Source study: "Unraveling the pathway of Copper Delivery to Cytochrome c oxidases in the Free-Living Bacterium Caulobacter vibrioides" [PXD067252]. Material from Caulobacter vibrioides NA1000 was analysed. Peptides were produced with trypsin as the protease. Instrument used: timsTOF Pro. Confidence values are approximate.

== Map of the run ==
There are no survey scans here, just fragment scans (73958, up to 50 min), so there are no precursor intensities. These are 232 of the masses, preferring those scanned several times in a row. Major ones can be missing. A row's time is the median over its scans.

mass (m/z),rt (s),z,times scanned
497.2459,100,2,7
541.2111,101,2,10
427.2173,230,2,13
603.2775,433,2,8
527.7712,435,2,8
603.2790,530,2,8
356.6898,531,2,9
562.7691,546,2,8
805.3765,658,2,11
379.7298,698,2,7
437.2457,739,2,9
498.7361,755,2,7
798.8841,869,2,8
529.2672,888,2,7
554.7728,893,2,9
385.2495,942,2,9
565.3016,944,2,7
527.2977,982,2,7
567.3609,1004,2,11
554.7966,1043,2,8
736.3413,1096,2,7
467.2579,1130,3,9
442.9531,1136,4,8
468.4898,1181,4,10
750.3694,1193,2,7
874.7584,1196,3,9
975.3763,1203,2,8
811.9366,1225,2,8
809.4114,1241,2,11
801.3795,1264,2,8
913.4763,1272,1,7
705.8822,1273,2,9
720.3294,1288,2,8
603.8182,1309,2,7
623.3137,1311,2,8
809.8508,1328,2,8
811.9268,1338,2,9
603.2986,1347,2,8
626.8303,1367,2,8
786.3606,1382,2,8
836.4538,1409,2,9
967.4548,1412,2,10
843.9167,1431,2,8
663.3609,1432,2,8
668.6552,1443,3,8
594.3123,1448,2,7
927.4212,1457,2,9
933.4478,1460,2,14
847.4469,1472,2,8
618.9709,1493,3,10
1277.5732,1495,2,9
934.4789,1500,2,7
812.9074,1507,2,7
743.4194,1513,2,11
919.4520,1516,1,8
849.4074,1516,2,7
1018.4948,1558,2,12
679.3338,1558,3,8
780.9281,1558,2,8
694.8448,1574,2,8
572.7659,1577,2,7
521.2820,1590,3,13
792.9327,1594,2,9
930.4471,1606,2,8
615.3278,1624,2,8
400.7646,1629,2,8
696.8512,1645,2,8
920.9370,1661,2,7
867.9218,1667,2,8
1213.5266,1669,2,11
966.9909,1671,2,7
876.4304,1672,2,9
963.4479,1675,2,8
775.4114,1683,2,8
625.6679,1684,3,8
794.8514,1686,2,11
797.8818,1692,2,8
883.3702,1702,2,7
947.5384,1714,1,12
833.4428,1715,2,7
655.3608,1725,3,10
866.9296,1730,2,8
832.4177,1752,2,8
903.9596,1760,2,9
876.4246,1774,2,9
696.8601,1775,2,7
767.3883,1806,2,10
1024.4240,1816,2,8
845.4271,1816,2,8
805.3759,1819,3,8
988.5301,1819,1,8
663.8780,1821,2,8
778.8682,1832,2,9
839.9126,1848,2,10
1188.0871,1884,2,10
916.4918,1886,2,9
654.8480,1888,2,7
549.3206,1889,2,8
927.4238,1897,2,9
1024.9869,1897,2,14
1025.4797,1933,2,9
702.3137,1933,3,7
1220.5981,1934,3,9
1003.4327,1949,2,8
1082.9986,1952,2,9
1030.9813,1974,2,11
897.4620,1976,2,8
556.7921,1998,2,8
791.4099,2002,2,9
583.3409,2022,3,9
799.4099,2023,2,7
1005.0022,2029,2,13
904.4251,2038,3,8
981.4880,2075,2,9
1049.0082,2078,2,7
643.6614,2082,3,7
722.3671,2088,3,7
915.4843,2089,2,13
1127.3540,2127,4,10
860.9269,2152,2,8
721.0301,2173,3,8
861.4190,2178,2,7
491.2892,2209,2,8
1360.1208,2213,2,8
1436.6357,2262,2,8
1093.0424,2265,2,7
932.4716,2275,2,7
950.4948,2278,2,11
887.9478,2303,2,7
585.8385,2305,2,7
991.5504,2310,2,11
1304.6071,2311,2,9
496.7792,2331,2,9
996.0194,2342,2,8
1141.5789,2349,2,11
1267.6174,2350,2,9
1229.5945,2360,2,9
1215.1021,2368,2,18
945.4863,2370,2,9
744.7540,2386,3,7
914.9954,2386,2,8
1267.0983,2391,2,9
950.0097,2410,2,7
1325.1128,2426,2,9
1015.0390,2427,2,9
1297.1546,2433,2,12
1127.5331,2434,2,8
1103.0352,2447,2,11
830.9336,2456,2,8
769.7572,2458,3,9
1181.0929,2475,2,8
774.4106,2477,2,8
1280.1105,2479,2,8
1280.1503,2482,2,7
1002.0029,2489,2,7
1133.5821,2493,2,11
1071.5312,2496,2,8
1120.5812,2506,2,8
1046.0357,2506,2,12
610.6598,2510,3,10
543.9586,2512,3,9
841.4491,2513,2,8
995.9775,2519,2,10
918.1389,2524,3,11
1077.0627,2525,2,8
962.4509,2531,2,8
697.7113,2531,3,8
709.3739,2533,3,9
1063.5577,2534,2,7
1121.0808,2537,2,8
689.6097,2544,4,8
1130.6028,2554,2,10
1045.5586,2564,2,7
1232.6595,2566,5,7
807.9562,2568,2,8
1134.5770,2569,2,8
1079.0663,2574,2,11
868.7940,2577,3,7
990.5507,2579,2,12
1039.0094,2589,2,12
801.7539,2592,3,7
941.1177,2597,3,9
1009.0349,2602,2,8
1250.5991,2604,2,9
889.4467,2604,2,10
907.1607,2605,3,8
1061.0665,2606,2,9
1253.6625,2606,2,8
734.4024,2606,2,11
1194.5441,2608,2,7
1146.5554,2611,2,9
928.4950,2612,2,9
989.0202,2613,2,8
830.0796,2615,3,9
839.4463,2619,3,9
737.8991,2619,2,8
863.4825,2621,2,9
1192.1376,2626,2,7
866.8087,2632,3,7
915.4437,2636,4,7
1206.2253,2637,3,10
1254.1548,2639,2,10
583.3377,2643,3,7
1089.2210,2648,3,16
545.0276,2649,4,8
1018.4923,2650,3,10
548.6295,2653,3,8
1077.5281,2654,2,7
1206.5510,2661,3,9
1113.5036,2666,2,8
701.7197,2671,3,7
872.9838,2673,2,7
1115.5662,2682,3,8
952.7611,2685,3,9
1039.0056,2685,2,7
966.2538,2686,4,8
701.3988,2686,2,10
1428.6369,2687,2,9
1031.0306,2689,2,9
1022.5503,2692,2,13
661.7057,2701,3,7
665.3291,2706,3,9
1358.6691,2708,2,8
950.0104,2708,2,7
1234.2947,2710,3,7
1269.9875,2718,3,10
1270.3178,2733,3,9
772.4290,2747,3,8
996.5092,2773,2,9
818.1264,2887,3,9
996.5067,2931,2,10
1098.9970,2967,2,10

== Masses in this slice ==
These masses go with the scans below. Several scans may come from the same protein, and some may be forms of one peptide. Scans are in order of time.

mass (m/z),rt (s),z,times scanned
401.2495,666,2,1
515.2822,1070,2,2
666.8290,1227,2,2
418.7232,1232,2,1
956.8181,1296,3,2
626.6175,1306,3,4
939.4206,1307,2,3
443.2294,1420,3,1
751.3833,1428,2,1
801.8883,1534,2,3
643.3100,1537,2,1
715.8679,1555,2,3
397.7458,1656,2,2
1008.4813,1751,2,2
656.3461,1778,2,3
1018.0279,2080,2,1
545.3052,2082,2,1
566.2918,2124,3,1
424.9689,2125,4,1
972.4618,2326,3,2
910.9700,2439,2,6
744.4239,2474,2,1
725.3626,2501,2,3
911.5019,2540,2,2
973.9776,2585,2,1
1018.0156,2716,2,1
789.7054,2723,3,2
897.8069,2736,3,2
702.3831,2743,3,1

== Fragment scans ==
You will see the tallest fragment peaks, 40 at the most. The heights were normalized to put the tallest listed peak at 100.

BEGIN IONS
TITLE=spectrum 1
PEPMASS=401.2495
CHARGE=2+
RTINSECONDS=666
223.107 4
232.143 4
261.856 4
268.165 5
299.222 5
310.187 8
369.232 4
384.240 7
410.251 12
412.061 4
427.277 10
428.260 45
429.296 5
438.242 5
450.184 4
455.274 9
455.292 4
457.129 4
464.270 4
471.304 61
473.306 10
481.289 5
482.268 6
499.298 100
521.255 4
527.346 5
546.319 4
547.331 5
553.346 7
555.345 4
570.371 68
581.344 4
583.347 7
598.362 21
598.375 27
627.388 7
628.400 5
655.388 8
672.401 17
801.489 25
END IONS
Explained peaks:
299.222: a3
310.187: b3-NH3
410.251: b4-H2O
428.260: b4
471.304: a5
481.289: b5-H2O
482.268: b5-NH3
499.298: b5
546.319: y6
570.371: a6
581.344: b6-NH3
598.362: b6
627.388: y7-H2O
655.388: b7
801.489: p
Proposed peptide: RVATAVGK
Assignment confidence: 99%
Protein: Arginine biosynthesis bifunctional protein ArgJ (argJ, Q9A3Y4)

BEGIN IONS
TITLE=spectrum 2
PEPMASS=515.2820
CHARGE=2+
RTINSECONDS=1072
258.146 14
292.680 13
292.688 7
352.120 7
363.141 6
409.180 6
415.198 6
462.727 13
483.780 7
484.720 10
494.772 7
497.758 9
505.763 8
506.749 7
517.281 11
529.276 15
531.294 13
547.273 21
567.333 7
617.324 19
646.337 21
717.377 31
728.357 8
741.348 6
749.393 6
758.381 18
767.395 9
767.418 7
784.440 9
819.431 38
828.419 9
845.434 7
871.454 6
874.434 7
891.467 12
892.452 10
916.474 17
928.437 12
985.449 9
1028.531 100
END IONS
Explained peaks:
258.146: y2-H2O
547.273: y5
646.337: y6
717.377: y7
828.419: y8-NH3
845.434: y8
916.474: y9
Proposed peptide: IAQAVAEAEK
Assignment confidence: 99%
Protein: Repair PSII-family membrane protein (CCNA_03570, A0A0H3CFA7)

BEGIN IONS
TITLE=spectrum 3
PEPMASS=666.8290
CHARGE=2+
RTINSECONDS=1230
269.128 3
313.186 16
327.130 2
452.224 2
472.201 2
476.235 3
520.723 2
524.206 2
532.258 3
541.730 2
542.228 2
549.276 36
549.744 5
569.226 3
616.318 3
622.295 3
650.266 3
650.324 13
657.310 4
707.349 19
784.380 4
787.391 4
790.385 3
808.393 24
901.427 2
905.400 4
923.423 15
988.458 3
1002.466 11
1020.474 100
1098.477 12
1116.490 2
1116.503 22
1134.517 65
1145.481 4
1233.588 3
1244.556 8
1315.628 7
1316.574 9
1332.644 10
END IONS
Explained peaks:
532.258: y5-NH3
549.276: y5
784.380: b9
Proposed peptide: AAADAAVVDM(ox)LGGR
Assignment confidence: 60%
Protein: Phosphoribosylamine--glycine ligase (purD, Q9ABD2), if the peptide is right

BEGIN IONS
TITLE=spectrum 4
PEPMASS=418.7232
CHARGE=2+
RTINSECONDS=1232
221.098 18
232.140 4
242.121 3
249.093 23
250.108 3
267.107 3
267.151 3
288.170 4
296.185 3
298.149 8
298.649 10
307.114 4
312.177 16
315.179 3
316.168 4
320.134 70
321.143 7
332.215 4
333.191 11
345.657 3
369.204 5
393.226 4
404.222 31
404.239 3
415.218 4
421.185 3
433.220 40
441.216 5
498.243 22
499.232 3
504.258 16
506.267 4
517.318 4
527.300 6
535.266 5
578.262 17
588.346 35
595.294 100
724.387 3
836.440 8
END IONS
Explained peaks:
249.093: b2
315.179: y2-H2O
316.168: y2-NH3
320.134: b3
333.191: y2
393.226: int(HALA)
404.222: y3
433.220: b4
504.258: b5
517.318: y4
588.346: y5
836.440: p
Proposed peptide: (pyro)-EHALAWK
Assignment confidence: 40%
Protein: Phosphoribosylamine--glycine ligase (purD, Q9ABD2), if the peptide is right

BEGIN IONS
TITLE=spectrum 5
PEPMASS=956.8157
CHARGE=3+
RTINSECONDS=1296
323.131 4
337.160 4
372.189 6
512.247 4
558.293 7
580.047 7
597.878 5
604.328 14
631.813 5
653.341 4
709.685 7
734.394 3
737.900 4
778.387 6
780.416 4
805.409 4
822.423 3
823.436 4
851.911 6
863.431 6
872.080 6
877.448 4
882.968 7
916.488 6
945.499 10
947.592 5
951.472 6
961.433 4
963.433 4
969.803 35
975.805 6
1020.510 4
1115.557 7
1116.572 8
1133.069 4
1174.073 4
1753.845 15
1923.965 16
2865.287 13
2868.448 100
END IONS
Explained peaks:
512.247: int(PGQTQ)
558.293: y11^2+
604.328: y6
805.409: y16-H2O^2+
877.448: b17^2+
945.499: b9
1133.069: b22^2+
1923.965: y19
2868.448: p
Proposed peptide: FRVNAGQTAPAQQGQAQPGQTQPGTTTK
Assignment confidence: 60%
Protein: Tat pathway signal sequence domain protein (CCNA_03909, A0A0H3ID02), if the peptide is right

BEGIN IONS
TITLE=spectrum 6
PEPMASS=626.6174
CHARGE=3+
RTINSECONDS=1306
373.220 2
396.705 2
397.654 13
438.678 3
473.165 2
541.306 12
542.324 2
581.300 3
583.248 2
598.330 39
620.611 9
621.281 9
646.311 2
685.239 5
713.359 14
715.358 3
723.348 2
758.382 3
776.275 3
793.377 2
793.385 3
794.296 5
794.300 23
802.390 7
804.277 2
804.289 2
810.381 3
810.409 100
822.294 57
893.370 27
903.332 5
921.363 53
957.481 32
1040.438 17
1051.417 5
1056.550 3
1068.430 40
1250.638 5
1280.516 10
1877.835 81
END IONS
Explained peaks:
373.220: y3
396.705: y8-H2O^2+
541.306: y5
581.300: y6-NH3
583.248: b10^2+
598.330: y6
620.611: p-H2O^3+
685.239: b6
713.359: y7
758.382: y14^2+
793.377: y15-NH3^2+
793.385: y8-NH3
794.300: a7
804.289: b7-H2O
810.409: y8
822.294: b7
893.370: a8
921.363: b8
957.481: y9
1040.438: a9
1051.417: b9-NH3
1056.550: y10
1068.430: b9
1250.638: y12
1280.516: b11
1877.835: p
Proposed peptide: C(cam)DSHQGHVFPDGPAPTR
Assignment confidence: 99%
Protein: Peptide methionine sulfoxide reductase MsrB (msrB, B8GY23)

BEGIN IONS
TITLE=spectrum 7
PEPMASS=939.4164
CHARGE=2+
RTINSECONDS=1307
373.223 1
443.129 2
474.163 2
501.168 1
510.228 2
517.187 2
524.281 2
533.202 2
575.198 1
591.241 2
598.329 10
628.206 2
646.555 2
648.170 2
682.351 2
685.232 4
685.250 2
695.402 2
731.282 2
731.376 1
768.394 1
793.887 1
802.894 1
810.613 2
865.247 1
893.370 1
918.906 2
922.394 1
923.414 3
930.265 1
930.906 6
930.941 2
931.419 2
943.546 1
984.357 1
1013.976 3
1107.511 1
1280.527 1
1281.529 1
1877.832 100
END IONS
The same neutral mass as scan 6, at another charge and at about the same time. The peaks in common include scan 6's b6, b11, y3 and y6.
Explained peaks:
373.223: y3
524.281: y5-NH3
598.329: y6
628.206: b5
685.232: b6
930.906: p-NH3^2+
1280.527: b11
1281.529: b11 isotope
1877.832: p
Proposed peptide: C(cam)DSHQGHVFPDGPAPTR
Assignment confidence: 90%
Protein: Peptide methionine sulfoxide reductase MsrB (msrB, B8GY23)

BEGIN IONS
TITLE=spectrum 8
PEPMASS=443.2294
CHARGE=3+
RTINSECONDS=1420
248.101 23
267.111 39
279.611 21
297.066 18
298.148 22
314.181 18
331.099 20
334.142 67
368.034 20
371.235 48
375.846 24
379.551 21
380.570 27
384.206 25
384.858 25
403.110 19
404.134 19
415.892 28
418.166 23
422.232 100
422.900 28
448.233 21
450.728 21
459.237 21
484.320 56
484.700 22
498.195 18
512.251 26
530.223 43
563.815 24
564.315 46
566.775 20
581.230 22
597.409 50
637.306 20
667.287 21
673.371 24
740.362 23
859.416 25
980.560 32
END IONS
Explained peaks:
267.111: b2
334.142: b5^2+
597.409: y5-CH4SO
667.287: b5
Proposed peptide: HEREDLLLM(ox)R
Assignment confidence: 60%
Protein: Arginine biosynthesis bifunctional protein ArgJ (argJ, Q9A3Y4), if the peptide is right

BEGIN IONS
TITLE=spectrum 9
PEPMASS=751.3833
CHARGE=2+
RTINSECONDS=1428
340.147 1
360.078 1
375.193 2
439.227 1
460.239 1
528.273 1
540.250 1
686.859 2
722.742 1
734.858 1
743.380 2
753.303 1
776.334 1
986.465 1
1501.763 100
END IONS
Explained peaks:
375.193: y3
528.273: b4
686.859: y12^2+
1501.763: p
Proposed peptide: ERLEANLTAEEAR
Assignment confidence: 90%
Protein: Peptide methionine sulfoxide reductase MsrB (msrB, B8GY23)

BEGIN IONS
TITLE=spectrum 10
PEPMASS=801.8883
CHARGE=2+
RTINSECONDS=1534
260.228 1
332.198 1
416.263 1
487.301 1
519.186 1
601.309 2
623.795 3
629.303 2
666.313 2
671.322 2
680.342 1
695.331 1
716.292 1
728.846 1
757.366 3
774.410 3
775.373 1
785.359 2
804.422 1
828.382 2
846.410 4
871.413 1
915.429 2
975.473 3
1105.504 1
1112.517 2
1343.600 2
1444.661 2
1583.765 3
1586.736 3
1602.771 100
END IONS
Explained peaks:
601.309: a6
629.303: b6
666.313: y11^2+
671.322: y5-NH3
757.366: b7
775.373: y6
846.410: y7
915.429: b9
1602.771: p
Proposed peptide: GLTYGHQASPETWR
Assignment confidence: 90%
Protein: LysR-family transcriptional regulator (CCNA_01541, A0A0H3C8B0)

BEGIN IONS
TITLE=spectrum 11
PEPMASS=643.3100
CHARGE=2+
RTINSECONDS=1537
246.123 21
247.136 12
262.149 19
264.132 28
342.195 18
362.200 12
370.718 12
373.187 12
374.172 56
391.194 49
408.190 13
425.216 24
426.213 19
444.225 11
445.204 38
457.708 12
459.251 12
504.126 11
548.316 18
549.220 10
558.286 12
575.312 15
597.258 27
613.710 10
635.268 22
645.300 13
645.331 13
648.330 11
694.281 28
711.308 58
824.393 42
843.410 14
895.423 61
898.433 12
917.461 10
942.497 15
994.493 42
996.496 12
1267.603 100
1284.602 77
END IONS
Explained peaks:
262.149: y2
264.132: a2
373.187: b3-H2O
374.172: b3-NH3
391.194: b3
408.190: y3-NH3
425.216: y3
444.225: b4-H2O
445.204: b4-NH3
558.286: b5-NH3
575.312: b5
597.258: y5
694.281: y6-NH3
711.308: y6
824.393: y7
843.410: b8-H2O
895.423: y8
994.493: y9
Proposed peptide: QYVAINGDYRS
Assignment confidence: 99%
Protein: Arginine biosynthesis bifunctional protein ArgJ (argJ, Q9A3Y4)

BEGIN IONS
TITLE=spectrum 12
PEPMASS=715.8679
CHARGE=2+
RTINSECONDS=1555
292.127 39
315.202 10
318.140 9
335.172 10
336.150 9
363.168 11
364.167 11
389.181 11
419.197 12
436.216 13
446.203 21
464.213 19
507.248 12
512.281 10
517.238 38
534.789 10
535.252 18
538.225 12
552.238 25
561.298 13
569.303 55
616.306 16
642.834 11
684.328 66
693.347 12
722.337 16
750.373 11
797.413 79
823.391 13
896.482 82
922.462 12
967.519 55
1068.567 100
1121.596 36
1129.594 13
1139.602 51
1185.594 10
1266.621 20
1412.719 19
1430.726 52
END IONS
Explained peaks:
292.127: b3
335.172: a4
363.168: b4
436.216: a5
446.203: b5-H2O
464.213: b5
512.281: y4
517.238: b6-H2O
534.789: y10^2+
535.252: b6
561.298: y11-H2O^2+
569.303: y5
616.306: b7-H2O
642.834: y12-H2O^2+
684.328: y6
797.413: y7
896.482: y8
967.519: y9
1068.567: y10
1121.596: y11-H2O
1139.602: y11
1430.726: p
Proposed peptide: GAYATAVIDGHEVK
Assignment confidence: 99%
Protein: Arginine biosynthesis bifunctional protein ArgJ (argJ, Q9A3Y4)

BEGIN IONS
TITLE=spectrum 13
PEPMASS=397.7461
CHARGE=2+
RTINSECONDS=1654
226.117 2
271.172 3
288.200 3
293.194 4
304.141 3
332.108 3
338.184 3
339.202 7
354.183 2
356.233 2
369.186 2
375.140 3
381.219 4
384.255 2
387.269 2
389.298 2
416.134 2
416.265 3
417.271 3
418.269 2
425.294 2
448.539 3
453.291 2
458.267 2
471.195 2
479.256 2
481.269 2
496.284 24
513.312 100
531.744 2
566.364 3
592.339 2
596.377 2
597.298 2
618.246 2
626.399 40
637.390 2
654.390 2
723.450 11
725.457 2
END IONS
Explained peaks:
226.117: int(PQ)
271.172: y2-NH3
288.200: y2
339.202: int(LPQ)
416.265: y3
496.284: y4-NH3
513.312: y4
626.399: y5
723.450: y6
Proposed peptide: APLPQLR
Assignment confidence: 90%
Protein: Tat pathway signal sequence domain protein (CCNA_03909, A0A0H3ID02)

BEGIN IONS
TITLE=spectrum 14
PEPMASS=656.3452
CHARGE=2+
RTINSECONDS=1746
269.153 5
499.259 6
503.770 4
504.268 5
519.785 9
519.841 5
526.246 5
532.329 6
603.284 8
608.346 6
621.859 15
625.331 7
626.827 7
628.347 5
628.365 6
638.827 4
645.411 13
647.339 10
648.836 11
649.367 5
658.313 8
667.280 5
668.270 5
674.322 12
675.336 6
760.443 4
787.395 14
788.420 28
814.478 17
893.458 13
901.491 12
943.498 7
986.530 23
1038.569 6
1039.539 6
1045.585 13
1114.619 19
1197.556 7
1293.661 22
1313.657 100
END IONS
Explained peaks:
503.770: b8^2+
504.268: b8^2+ isotope
532.329: y4
645.411: y5
647.339: p-H2O^2+
667.280: b5
760.443: y6
893.458: b7
1045.585: y8
Proposed peptide: HEREDLLLMR
Assignment confidence: 90%
Protein: Arginine biosynthesis bifunctional protein ArgJ (argJ, Q9A3Y4)

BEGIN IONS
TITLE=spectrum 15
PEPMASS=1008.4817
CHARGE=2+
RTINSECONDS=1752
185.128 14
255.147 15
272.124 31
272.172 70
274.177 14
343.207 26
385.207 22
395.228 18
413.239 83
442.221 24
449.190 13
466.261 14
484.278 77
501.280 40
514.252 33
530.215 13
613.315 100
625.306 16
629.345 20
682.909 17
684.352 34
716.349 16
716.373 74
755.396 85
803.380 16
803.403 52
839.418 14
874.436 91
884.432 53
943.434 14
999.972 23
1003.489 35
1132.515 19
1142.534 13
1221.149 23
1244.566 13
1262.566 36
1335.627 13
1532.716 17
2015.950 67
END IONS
Explained peaks:
185.128: int(LA)
255.147: y2-NH3
272.124: int(AEA)
272.172: y2
343.207: y3
385.207: int(LAEA)
395.228: b4-H2O
413.239: b4
466.261: b5-H2O
484.278: b5
501.280: y5
613.315: b6
629.345: y6
684.352: b7
716.373: y7
755.396: b8
803.403: y8
874.436: y9
884.432: b9
999.972: p-NH3^2+
1003.489: y10
1132.515: y11
1142.534: b11
2015.950: p
Proposed peptide: VLAEAEAAEEEASSQSAAPR
Assignment confidence: 99%
Protein: LysR-family transcriptional regulator (CCNA_01541, A0A0H3C8B0)

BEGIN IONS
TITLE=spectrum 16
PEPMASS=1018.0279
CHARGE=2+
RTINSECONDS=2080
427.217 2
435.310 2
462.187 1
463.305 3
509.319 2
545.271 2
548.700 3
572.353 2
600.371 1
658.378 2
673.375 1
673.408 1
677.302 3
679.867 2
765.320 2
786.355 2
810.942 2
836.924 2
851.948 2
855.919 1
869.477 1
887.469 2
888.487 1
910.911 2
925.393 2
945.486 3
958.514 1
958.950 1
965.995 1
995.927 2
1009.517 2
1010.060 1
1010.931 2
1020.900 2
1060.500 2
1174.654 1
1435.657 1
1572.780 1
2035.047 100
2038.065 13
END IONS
Explained peaks:
435.310: a4
463.305: b4
600.371: b5
673.375: y7
851.948: b16^2+
869.477: b8-H2O
887.469: b8
958.514: b9
1009.517: p-NH3^2+
1060.500: y10-NH3
2035.047: p
Proposed peptide: VLLHHGTEAPFC(cam)GGLLGEK
Assignment confidence: 90%
Protein: Peptide methionine sulfoxide reductase MsrB (msrB, B8GY23)

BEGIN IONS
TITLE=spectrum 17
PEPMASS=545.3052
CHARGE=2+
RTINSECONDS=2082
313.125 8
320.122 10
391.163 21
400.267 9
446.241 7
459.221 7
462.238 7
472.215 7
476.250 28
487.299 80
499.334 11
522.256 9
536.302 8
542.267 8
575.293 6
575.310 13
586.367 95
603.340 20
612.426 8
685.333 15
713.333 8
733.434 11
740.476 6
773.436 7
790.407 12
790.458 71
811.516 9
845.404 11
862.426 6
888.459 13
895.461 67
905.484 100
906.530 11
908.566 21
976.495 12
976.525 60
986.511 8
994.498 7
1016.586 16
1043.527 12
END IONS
Explained peaks:
320.122: int(DGF)
391.163: int(ADGF)
487.299: y5
536.302: p-H2O^2+
586.367: y6
733.434: y7
773.436: y8-NH3
790.458: y8
888.459: y9-NH3
905.484: y9
976.525: y10
Proposed peptide: IADGFVAAVAR
Assignment confidence: 99%
Protein: Repair PSII-family membrane protein (CCNA_03570, A0A0H3CFA7)

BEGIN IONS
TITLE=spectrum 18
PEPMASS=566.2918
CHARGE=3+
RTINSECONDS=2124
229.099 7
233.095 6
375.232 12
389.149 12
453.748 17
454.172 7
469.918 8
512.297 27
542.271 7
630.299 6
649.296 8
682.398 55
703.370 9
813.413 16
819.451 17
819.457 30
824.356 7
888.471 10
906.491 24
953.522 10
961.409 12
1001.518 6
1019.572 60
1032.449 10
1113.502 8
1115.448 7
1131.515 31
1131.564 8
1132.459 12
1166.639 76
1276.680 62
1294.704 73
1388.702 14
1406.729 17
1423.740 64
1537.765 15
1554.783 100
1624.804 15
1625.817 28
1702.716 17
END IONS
Explained peaks:
375.232: y3
389.149: int(MEQ)
453.748: y8^2+
512.297: y4
682.398: y6
703.370: y12-H2O^2+
813.413: y14^2+
819.457: y7
888.471: y8-H2O
906.491: y8
1019.572: y9
1166.639: y10
1276.680: y11-H2O
1294.704: y11
1423.740: y12
1537.765: y13-NH3
1554.783: y13
1625.817: y14
Proposed peptide: AAMEQFLSHGLHVTR
Assignment confidence: 99%
Protein: Repair PSII-family membrane protein (CCNA_03570, A0A0H3CFA7)

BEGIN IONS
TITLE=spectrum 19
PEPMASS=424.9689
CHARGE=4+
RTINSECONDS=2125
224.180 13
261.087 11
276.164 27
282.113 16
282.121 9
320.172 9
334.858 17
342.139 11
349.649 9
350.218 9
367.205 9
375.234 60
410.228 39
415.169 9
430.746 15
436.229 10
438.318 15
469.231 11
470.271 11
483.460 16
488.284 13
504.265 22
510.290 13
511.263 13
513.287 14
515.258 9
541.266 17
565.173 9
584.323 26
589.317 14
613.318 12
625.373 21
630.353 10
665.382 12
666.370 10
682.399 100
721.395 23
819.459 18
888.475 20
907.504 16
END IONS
Same neutral mass as scan 18, in a different charge state and at about the same time. Recurring here: that scan's y3, y6 and y7.
Explained peaks:
261.087: int(ME)
276.164: y2
282.121: int(SHG)
350.218: int(LHV)
375.234: y3
410.228: y7^2+
510.290: y9^2+
625.373: y5
665.382: y6-NH3
682.399: y6
819.459: y7
888.475: y8-H2O
Proposed peptide: AAMEQFLSHGLHVTR
Assignment confidence: 90%
Protein: Repair PSII-family membrane protein (CCNA_03570, A0A0H3CFA7)

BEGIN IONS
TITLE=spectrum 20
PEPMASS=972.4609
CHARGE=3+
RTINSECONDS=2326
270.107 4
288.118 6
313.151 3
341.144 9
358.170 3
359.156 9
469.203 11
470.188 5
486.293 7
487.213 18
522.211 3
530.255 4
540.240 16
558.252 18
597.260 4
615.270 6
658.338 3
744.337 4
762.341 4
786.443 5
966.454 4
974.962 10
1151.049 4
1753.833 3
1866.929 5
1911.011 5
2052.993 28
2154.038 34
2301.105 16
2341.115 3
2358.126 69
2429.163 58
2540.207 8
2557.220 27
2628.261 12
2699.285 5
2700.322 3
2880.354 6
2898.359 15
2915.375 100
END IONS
Explained peaks:
270.107: b3-H2O
288.118: b3
341.144: b4-H2O
358.170: int(SAAQ)
359.156: b4
469.203: b5-H2O
470.188: b5-NH3
486.293: y4
487.213: b5
530.255: a6
540.240: b6-H2O
558.252: b6
597.260: b7-H2O
615.270: b7
658.338: y6
744.337: b8-H2O
762.341: b8
786.443: y7
966.454: p-H2O^3+
1151.049: y21^2+
1753.833: y16
1866.929: y17
2052.993: y19
2154.038: y20
2301.105: y21
2341.115: y22-NH3
2358.126: y22
2429.163: y23
2540.207: y24-NH3
2557.220: y24
2628.261: y25
2699.285: y26
2915.375: p
Proposed peptide: ESAAQAGFTGEIQSLTSGC(cam)AYKGDEPIK
Assignment confidence: 90%
Protein: Tat pathway signal sequence domain protein (CCNA_03909, A0A0H3ID02)

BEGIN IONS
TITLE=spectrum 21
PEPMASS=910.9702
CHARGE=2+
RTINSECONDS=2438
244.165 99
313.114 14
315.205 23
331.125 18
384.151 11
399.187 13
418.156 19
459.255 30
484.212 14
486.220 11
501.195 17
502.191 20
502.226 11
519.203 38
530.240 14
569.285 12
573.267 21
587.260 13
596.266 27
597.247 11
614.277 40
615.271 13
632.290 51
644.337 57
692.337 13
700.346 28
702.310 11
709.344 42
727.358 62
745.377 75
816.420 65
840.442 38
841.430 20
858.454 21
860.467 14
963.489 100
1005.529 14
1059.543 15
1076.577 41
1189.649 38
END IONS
Explained peaks:
244.165: y2
313.114: int(TND-H2O)
315.205: y3
331.125: int(TND)
418.156: b4
459.255: y5
501.195: b5-H2O
519.203: b5
614.277: b6-H2O
632.290: b6
644.337: y7
727.358: b7-H2O
745.377: b7
816.420: y9
840.442: b8-H2O
841.430: b8-NH3
858.454: b8
963.489: y10
1005.529: b9
1059.543: b10-NH3
1189.649: y12
Proposed peptide: STNDTLLLFATGQSGAPK
Assignment confidence: 99%
Protein: Arginine biosynthesis bifunctional protein ArgJ (argJ, Q9A3Y4)

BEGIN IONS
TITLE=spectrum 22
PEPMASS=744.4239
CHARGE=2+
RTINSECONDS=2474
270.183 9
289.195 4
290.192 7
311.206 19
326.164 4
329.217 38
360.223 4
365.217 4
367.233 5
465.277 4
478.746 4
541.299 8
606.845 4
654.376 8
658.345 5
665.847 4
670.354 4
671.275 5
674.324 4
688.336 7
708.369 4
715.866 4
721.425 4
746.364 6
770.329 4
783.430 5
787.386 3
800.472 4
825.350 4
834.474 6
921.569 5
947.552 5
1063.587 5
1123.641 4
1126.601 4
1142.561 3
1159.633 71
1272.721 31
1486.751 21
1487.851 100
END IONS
Explained peaks:
311.206: b3-H2O
329.217: b3
365.217: y3
465.277: y9-H2O^2+
541.299: b5
654.376: b6
783.430: b7
834.474: y8
947.552: y9
1123.641: b11
1159.633: y11
1272.721: y12
1487.851: p
Proposed peptide: SKLPDLEGLAVFAK
Assignment confidence: 90%
Protein: LysR-family transcriptional regulator (CCNA_01541, A0A0H3C8B0)

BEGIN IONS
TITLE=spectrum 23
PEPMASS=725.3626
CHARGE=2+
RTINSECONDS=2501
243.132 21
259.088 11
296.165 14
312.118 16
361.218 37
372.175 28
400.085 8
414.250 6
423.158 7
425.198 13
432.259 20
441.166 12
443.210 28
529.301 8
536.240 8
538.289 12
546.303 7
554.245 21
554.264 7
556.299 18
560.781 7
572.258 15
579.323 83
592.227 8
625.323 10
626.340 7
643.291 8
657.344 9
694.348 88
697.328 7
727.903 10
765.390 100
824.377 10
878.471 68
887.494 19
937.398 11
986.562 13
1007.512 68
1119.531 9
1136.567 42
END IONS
Explained peaks:
243.132: int(LE)
296.165: b3-H2O
361.218: y3
372.175: int(LEE)
414.250: y4-H2O
425.198: b4-H2O
432.259: y4
443.210: b4
554.245: b5-H2O
572.258: b5
579.323: y5
625.323: y11^2+
694.348: y6
765.390: y7
878.471: y8
1007.512: y9
1119.531: y10-NH3
1136.567: y10
Proposed peptide: EALEELADFAVSR
Assignment confidence: 99%
Protein: Octaprenyl diphosphate synthase (CCNA_02198, A0A0H3C986)

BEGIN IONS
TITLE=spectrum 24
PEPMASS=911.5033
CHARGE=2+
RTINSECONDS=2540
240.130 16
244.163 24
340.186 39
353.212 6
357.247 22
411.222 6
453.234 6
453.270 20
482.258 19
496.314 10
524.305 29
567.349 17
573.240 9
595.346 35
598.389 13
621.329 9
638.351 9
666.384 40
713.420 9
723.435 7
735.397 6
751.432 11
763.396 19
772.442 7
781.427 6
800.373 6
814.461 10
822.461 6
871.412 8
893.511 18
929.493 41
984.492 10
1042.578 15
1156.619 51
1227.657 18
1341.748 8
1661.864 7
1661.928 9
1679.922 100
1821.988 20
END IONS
Explained peaks:
240.130: b3
244.163: y2
340.186: int(PLE)
353.212: b4
357.247: y3
411.222: int(APLE)
453.270: int(PLEL)
482.258: b5
524.305: int(PLELA)
567.349: a6
595.346: b6
598.389: y5
638.351: int(PLELAN)
666.384: b7
713.420: y6
735.397: y13^2+
763.396: b8-NH3
814.461: y7
893.511: b9
929.493: y8
1042.578: y9
1156.619: y10
1227.657: y11
1661.928: y15-H2O
1679.922: y15
1821.988: p
Proposed peptide: AAPLELANIDTDQIIPK
Assignment confidence: 99%
Protein: 3-isopropylmalate dehydratase small subunit (leuD, B8GY65)

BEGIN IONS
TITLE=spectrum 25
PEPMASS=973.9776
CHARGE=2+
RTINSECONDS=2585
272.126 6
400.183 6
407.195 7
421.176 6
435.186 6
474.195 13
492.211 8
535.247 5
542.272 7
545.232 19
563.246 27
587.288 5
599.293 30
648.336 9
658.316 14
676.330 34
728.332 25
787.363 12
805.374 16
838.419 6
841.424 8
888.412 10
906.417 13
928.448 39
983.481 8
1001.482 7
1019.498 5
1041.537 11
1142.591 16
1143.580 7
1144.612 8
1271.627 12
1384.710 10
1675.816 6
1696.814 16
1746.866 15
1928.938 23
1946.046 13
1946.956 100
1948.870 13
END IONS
Explained peaks:
272.126: b3
407.195: a4
435.186: b4
474.195: b5-H2O
492.211: b5
535.247: a6
542.272: y4
545.232: b6-H2O
563.246: b6
599.293: y5
648.336: a7
658.316: b7-H2O
676.330: b7
728.332: y6
787.363: b8-H2O
805.374: b8
838.419: y15^2+
841.424: y7
888.412: b9-H2O
906.417: b9
928.448: y8
1001.482: b10-H2O
1019.498: b10
1041.537: y9
1142.591: y10
1271.627: y11
1384.710: y12
1675.816: y15
1746.866: y16
1946.956: p
Proposed peptide: EAAYGALETISLEGGFYR
Assignment confidence: 99%
Protein: Phosphoribosylamine--glycine ligase (purD, Q9ABD2)

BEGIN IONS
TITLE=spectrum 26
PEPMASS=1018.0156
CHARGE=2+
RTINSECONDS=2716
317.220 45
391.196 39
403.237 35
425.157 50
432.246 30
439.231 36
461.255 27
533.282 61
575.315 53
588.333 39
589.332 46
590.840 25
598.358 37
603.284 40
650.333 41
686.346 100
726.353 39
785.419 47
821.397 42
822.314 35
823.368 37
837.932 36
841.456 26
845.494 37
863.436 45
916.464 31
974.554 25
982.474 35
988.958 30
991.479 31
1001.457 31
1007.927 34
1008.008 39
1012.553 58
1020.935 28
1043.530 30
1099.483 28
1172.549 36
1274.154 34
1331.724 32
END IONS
Explained peaks:
317.220: y3
432.246: y4
588.333: y6
686.346: b7-H2O
991.479: b10
1172.549: b13-H2O
Proposed peptide: TAELFAAASEAGAVSAGVDVAK
Assignment confidence: 60%
Protein: Octaprenyl diphosphate synthase (CCNA_02198, A0A0H3C986), if the peptide is right

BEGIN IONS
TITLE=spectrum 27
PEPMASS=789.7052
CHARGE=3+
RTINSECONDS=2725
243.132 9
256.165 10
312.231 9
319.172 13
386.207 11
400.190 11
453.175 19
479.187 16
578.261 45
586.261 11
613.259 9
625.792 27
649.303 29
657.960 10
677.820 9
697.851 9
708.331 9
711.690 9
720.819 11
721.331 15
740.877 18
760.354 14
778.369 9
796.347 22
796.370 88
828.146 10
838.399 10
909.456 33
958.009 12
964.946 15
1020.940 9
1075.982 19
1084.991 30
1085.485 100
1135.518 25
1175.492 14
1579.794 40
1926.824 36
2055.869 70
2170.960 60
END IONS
Explained peaks:
312.231: b3
453.175: int(HGEE)
479.187: y4
578.261: y5
649.303: y6
720.819: b13-H2O^2+
760.354: y14^2+
778.369: y7-H2O
796.370: y7
909.456: y8
1075.982: y19-H2O^2+
1084.991: y19^2+
1926.824: y17
2055.869: y18
Proposed peptide: VVIEEFMHGEEASLFAVC(cam)DGK
Assignment confidence: 90%
Protein: Phosphoribosylamine--glycine ligase (purD, Q9ABD2)

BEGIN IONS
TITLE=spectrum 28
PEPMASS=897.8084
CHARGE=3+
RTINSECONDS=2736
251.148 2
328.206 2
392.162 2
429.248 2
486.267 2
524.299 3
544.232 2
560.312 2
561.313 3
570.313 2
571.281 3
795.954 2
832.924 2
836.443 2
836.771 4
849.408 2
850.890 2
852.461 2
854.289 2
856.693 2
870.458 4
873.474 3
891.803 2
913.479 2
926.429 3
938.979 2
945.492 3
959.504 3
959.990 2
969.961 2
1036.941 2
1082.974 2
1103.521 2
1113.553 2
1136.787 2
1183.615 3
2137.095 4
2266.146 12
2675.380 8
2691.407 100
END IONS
Explained peaks:
486.267: y4-NH3
560.312: y5
852.461: b16^2+
870.458: y16^2+
873.474: y8
891.803: p-H2O^3+
938.979: y17^2+
959.504: b18^2+
1103.521: y10
2137.095: y19
2266.146: y20
2691.407: p
Proposed peptide: LAAAVEFIHTATLLHDDVVDGSQLR
Assignment confidence: 90%
Protein: Octaprenyl diphosphate synthase (CCNA_02198, A0A0H3C986)

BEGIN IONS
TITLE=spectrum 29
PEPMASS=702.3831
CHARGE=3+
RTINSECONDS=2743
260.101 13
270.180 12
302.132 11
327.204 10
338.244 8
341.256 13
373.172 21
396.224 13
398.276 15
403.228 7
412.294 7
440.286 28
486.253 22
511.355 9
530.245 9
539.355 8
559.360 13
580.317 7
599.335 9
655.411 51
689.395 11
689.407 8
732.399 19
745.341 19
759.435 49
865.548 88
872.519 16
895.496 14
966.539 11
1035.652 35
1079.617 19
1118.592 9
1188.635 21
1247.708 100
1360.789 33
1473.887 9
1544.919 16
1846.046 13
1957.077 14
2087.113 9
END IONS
Explained peaks:
260.101: b2
302.132: int(SDV)
373.172: int(SDVA)
403.228: y5
745.341: b7
895.496: y9
966.539: y10
1079.617: y11
1247.708: y13
1360.789: y14
1473.887: y15
1544.919: y16
1846.046: y19
1957.077: y20-NH3
Proposed peptide: MQSDVAIIPALAEHLIAAGGK
Assignment confidence: 90%
Protein: Octaprenyl diphosphate synthase (CCNA_02198, A0A0H3C986)

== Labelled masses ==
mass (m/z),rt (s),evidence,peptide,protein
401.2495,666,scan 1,RVATAVGK,argJ
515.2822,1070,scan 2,IAQAVAEAEK,Repair PSII-family membrane protein (A0A0H3CFA7)
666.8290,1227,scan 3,AAADAAVVDM(ox)LGGR (uncertain),"purD, if the peptide is right"
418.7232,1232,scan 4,(pyro)-EHALAWK (only a guess),"purD, if the peptide is right"
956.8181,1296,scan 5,FRVNAGQTAPAQQGQAQPGQTQPGTTTK (uncertain),"Tat pathway signal sequence domain protein (A0A0H3ID02), if the peptide is right"
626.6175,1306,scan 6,C(cam)DSHQGHVFPDGPAPTR,msrB
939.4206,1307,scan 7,C(cam)DSHQGHVFPDGPAPTR,msrB
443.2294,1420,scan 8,HEREDLLLM(ox)R (uncertain),"argJ, if the peptide is right"
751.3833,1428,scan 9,ERLEANLTAEEAR,msrB
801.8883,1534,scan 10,GLTYGHQASPETWR,LysR-family transcriptional regulator (A0A0H3C8B0)
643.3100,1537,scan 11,QYVAINGDYRS,argJ
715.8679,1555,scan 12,GAYATAVIDGHEVK,argJ
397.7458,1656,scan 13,APLPQLR,Tat pathway signal sequence domain protein (A0A0H3ID02)
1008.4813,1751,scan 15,VLAEAEAAEEEASSQSAAPR,LysR-family transcriptional regulator (A0A0H3C8B0)
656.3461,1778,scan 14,HEREDLLLMR,argJ
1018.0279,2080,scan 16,VLLHHGTEAPFC(cam)GGLLGEK,msrB
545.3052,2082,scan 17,IADGFVAAVAR,Repair PSII-family membrane protein (A0A0H3CFA7)
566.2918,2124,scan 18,AAMEQFLSHGLHVTR,Repair PSII-family membrane protein (A0A0H3CFA7)
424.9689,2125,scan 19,AAMEQFLSHGLHVTR,Repair PSII-family membrane protein (A0A0H3CFA7)
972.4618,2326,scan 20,ESAAQAGFTGEIQSLTSGC(cam)AYKGDEPIK,Tat pathway signal sequence domain protein (A0A0H3ID02)
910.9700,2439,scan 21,STNDTLLLFATGQSGAPK,argJ
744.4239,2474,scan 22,SKLPDLEGLAVFAK,LysR-family transcriptional regulator (A0A0H3C8B0)
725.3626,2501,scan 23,EALEELADFAVSR,Octaprenyl diphosphate synthase (A0A0H3C986)
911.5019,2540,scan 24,AAPLELANIDTDQIIPK,leuD
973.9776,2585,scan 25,EAAYGALETISLEGGFYR,purD
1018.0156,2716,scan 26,TAELFAAASEAGAVSAGVDVAK (uncertain),"Octaprenyl diphosphate synthase (A0A0H3C986), if the peptide is right"
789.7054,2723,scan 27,VVIEEFMHGEEASLFAVC(cam)DGK,purD
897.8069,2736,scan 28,LAAAVEFIHTATLLHDDVVDGSQLR,Octaprenyl diphosphate synthase (A0A0H3C986)
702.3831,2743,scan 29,MQSDVAIIPALAEHLIAAGGK,Octaprenyl diphosphate synthase (A0A0H3C986)

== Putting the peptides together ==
- Scans 1, 11, 12, 14 and 21: 5 peptides of Arginine biosynthesis bifunctional protein ArgJ (argJ, Q9A3Y4). These scans cover residues 24-33, 93-100, 158-171, 226-243 and 393-403 of its 403 residues. Scan 8 may belong here too.
- Scans 2, 17, 18 and 19: 3 peptides of Repair PSII-family membrane protein (CCNA_03570, A0A0H3CFA7). These scans cover residues 9-18, 127-141 and 190-200 of its 229 residues.
- Scans 6, 7, 9 and 16: 3 peptides of Peptide methionine sulfoxide reductase MsrB (msrB, B8GY23). These scans cover residues 23-54 and 113-129 of its 159 residues.
- Scans 10, 15 and 22: 3 peptides of LysR-family transcriptional regulator (CCNA_01541, A0A0H3C8B0). These scans cover residues 2-15, 75-94 and 192-205 of its 298 residues.
- Scans 13 and 20: 2 peptides of Tat pathway signal sequence domain protein (CCNA_03909, A0A0H3ID02). These scans cover residues 55-61 and 86-113 of its 240 residues. Scan 5 may belong here too.
- Scans 23, 28 and 29: 3 peptides of Octaprenyl diphosphate synthase (CCNA_02198, A0A0H3C986). These scans cover residues 37-57, 81-105 and 322-334 of its 336 residues. Scan 26 may belong here too.
- Scans 25 and 27: 2 peptides of Phosphoribosylamine--glycine ligase (purD, Q9ABD2). These scans cover residues 184-204 and 399-416 of its 427 residues. Scans 3 and 4 may belong here too.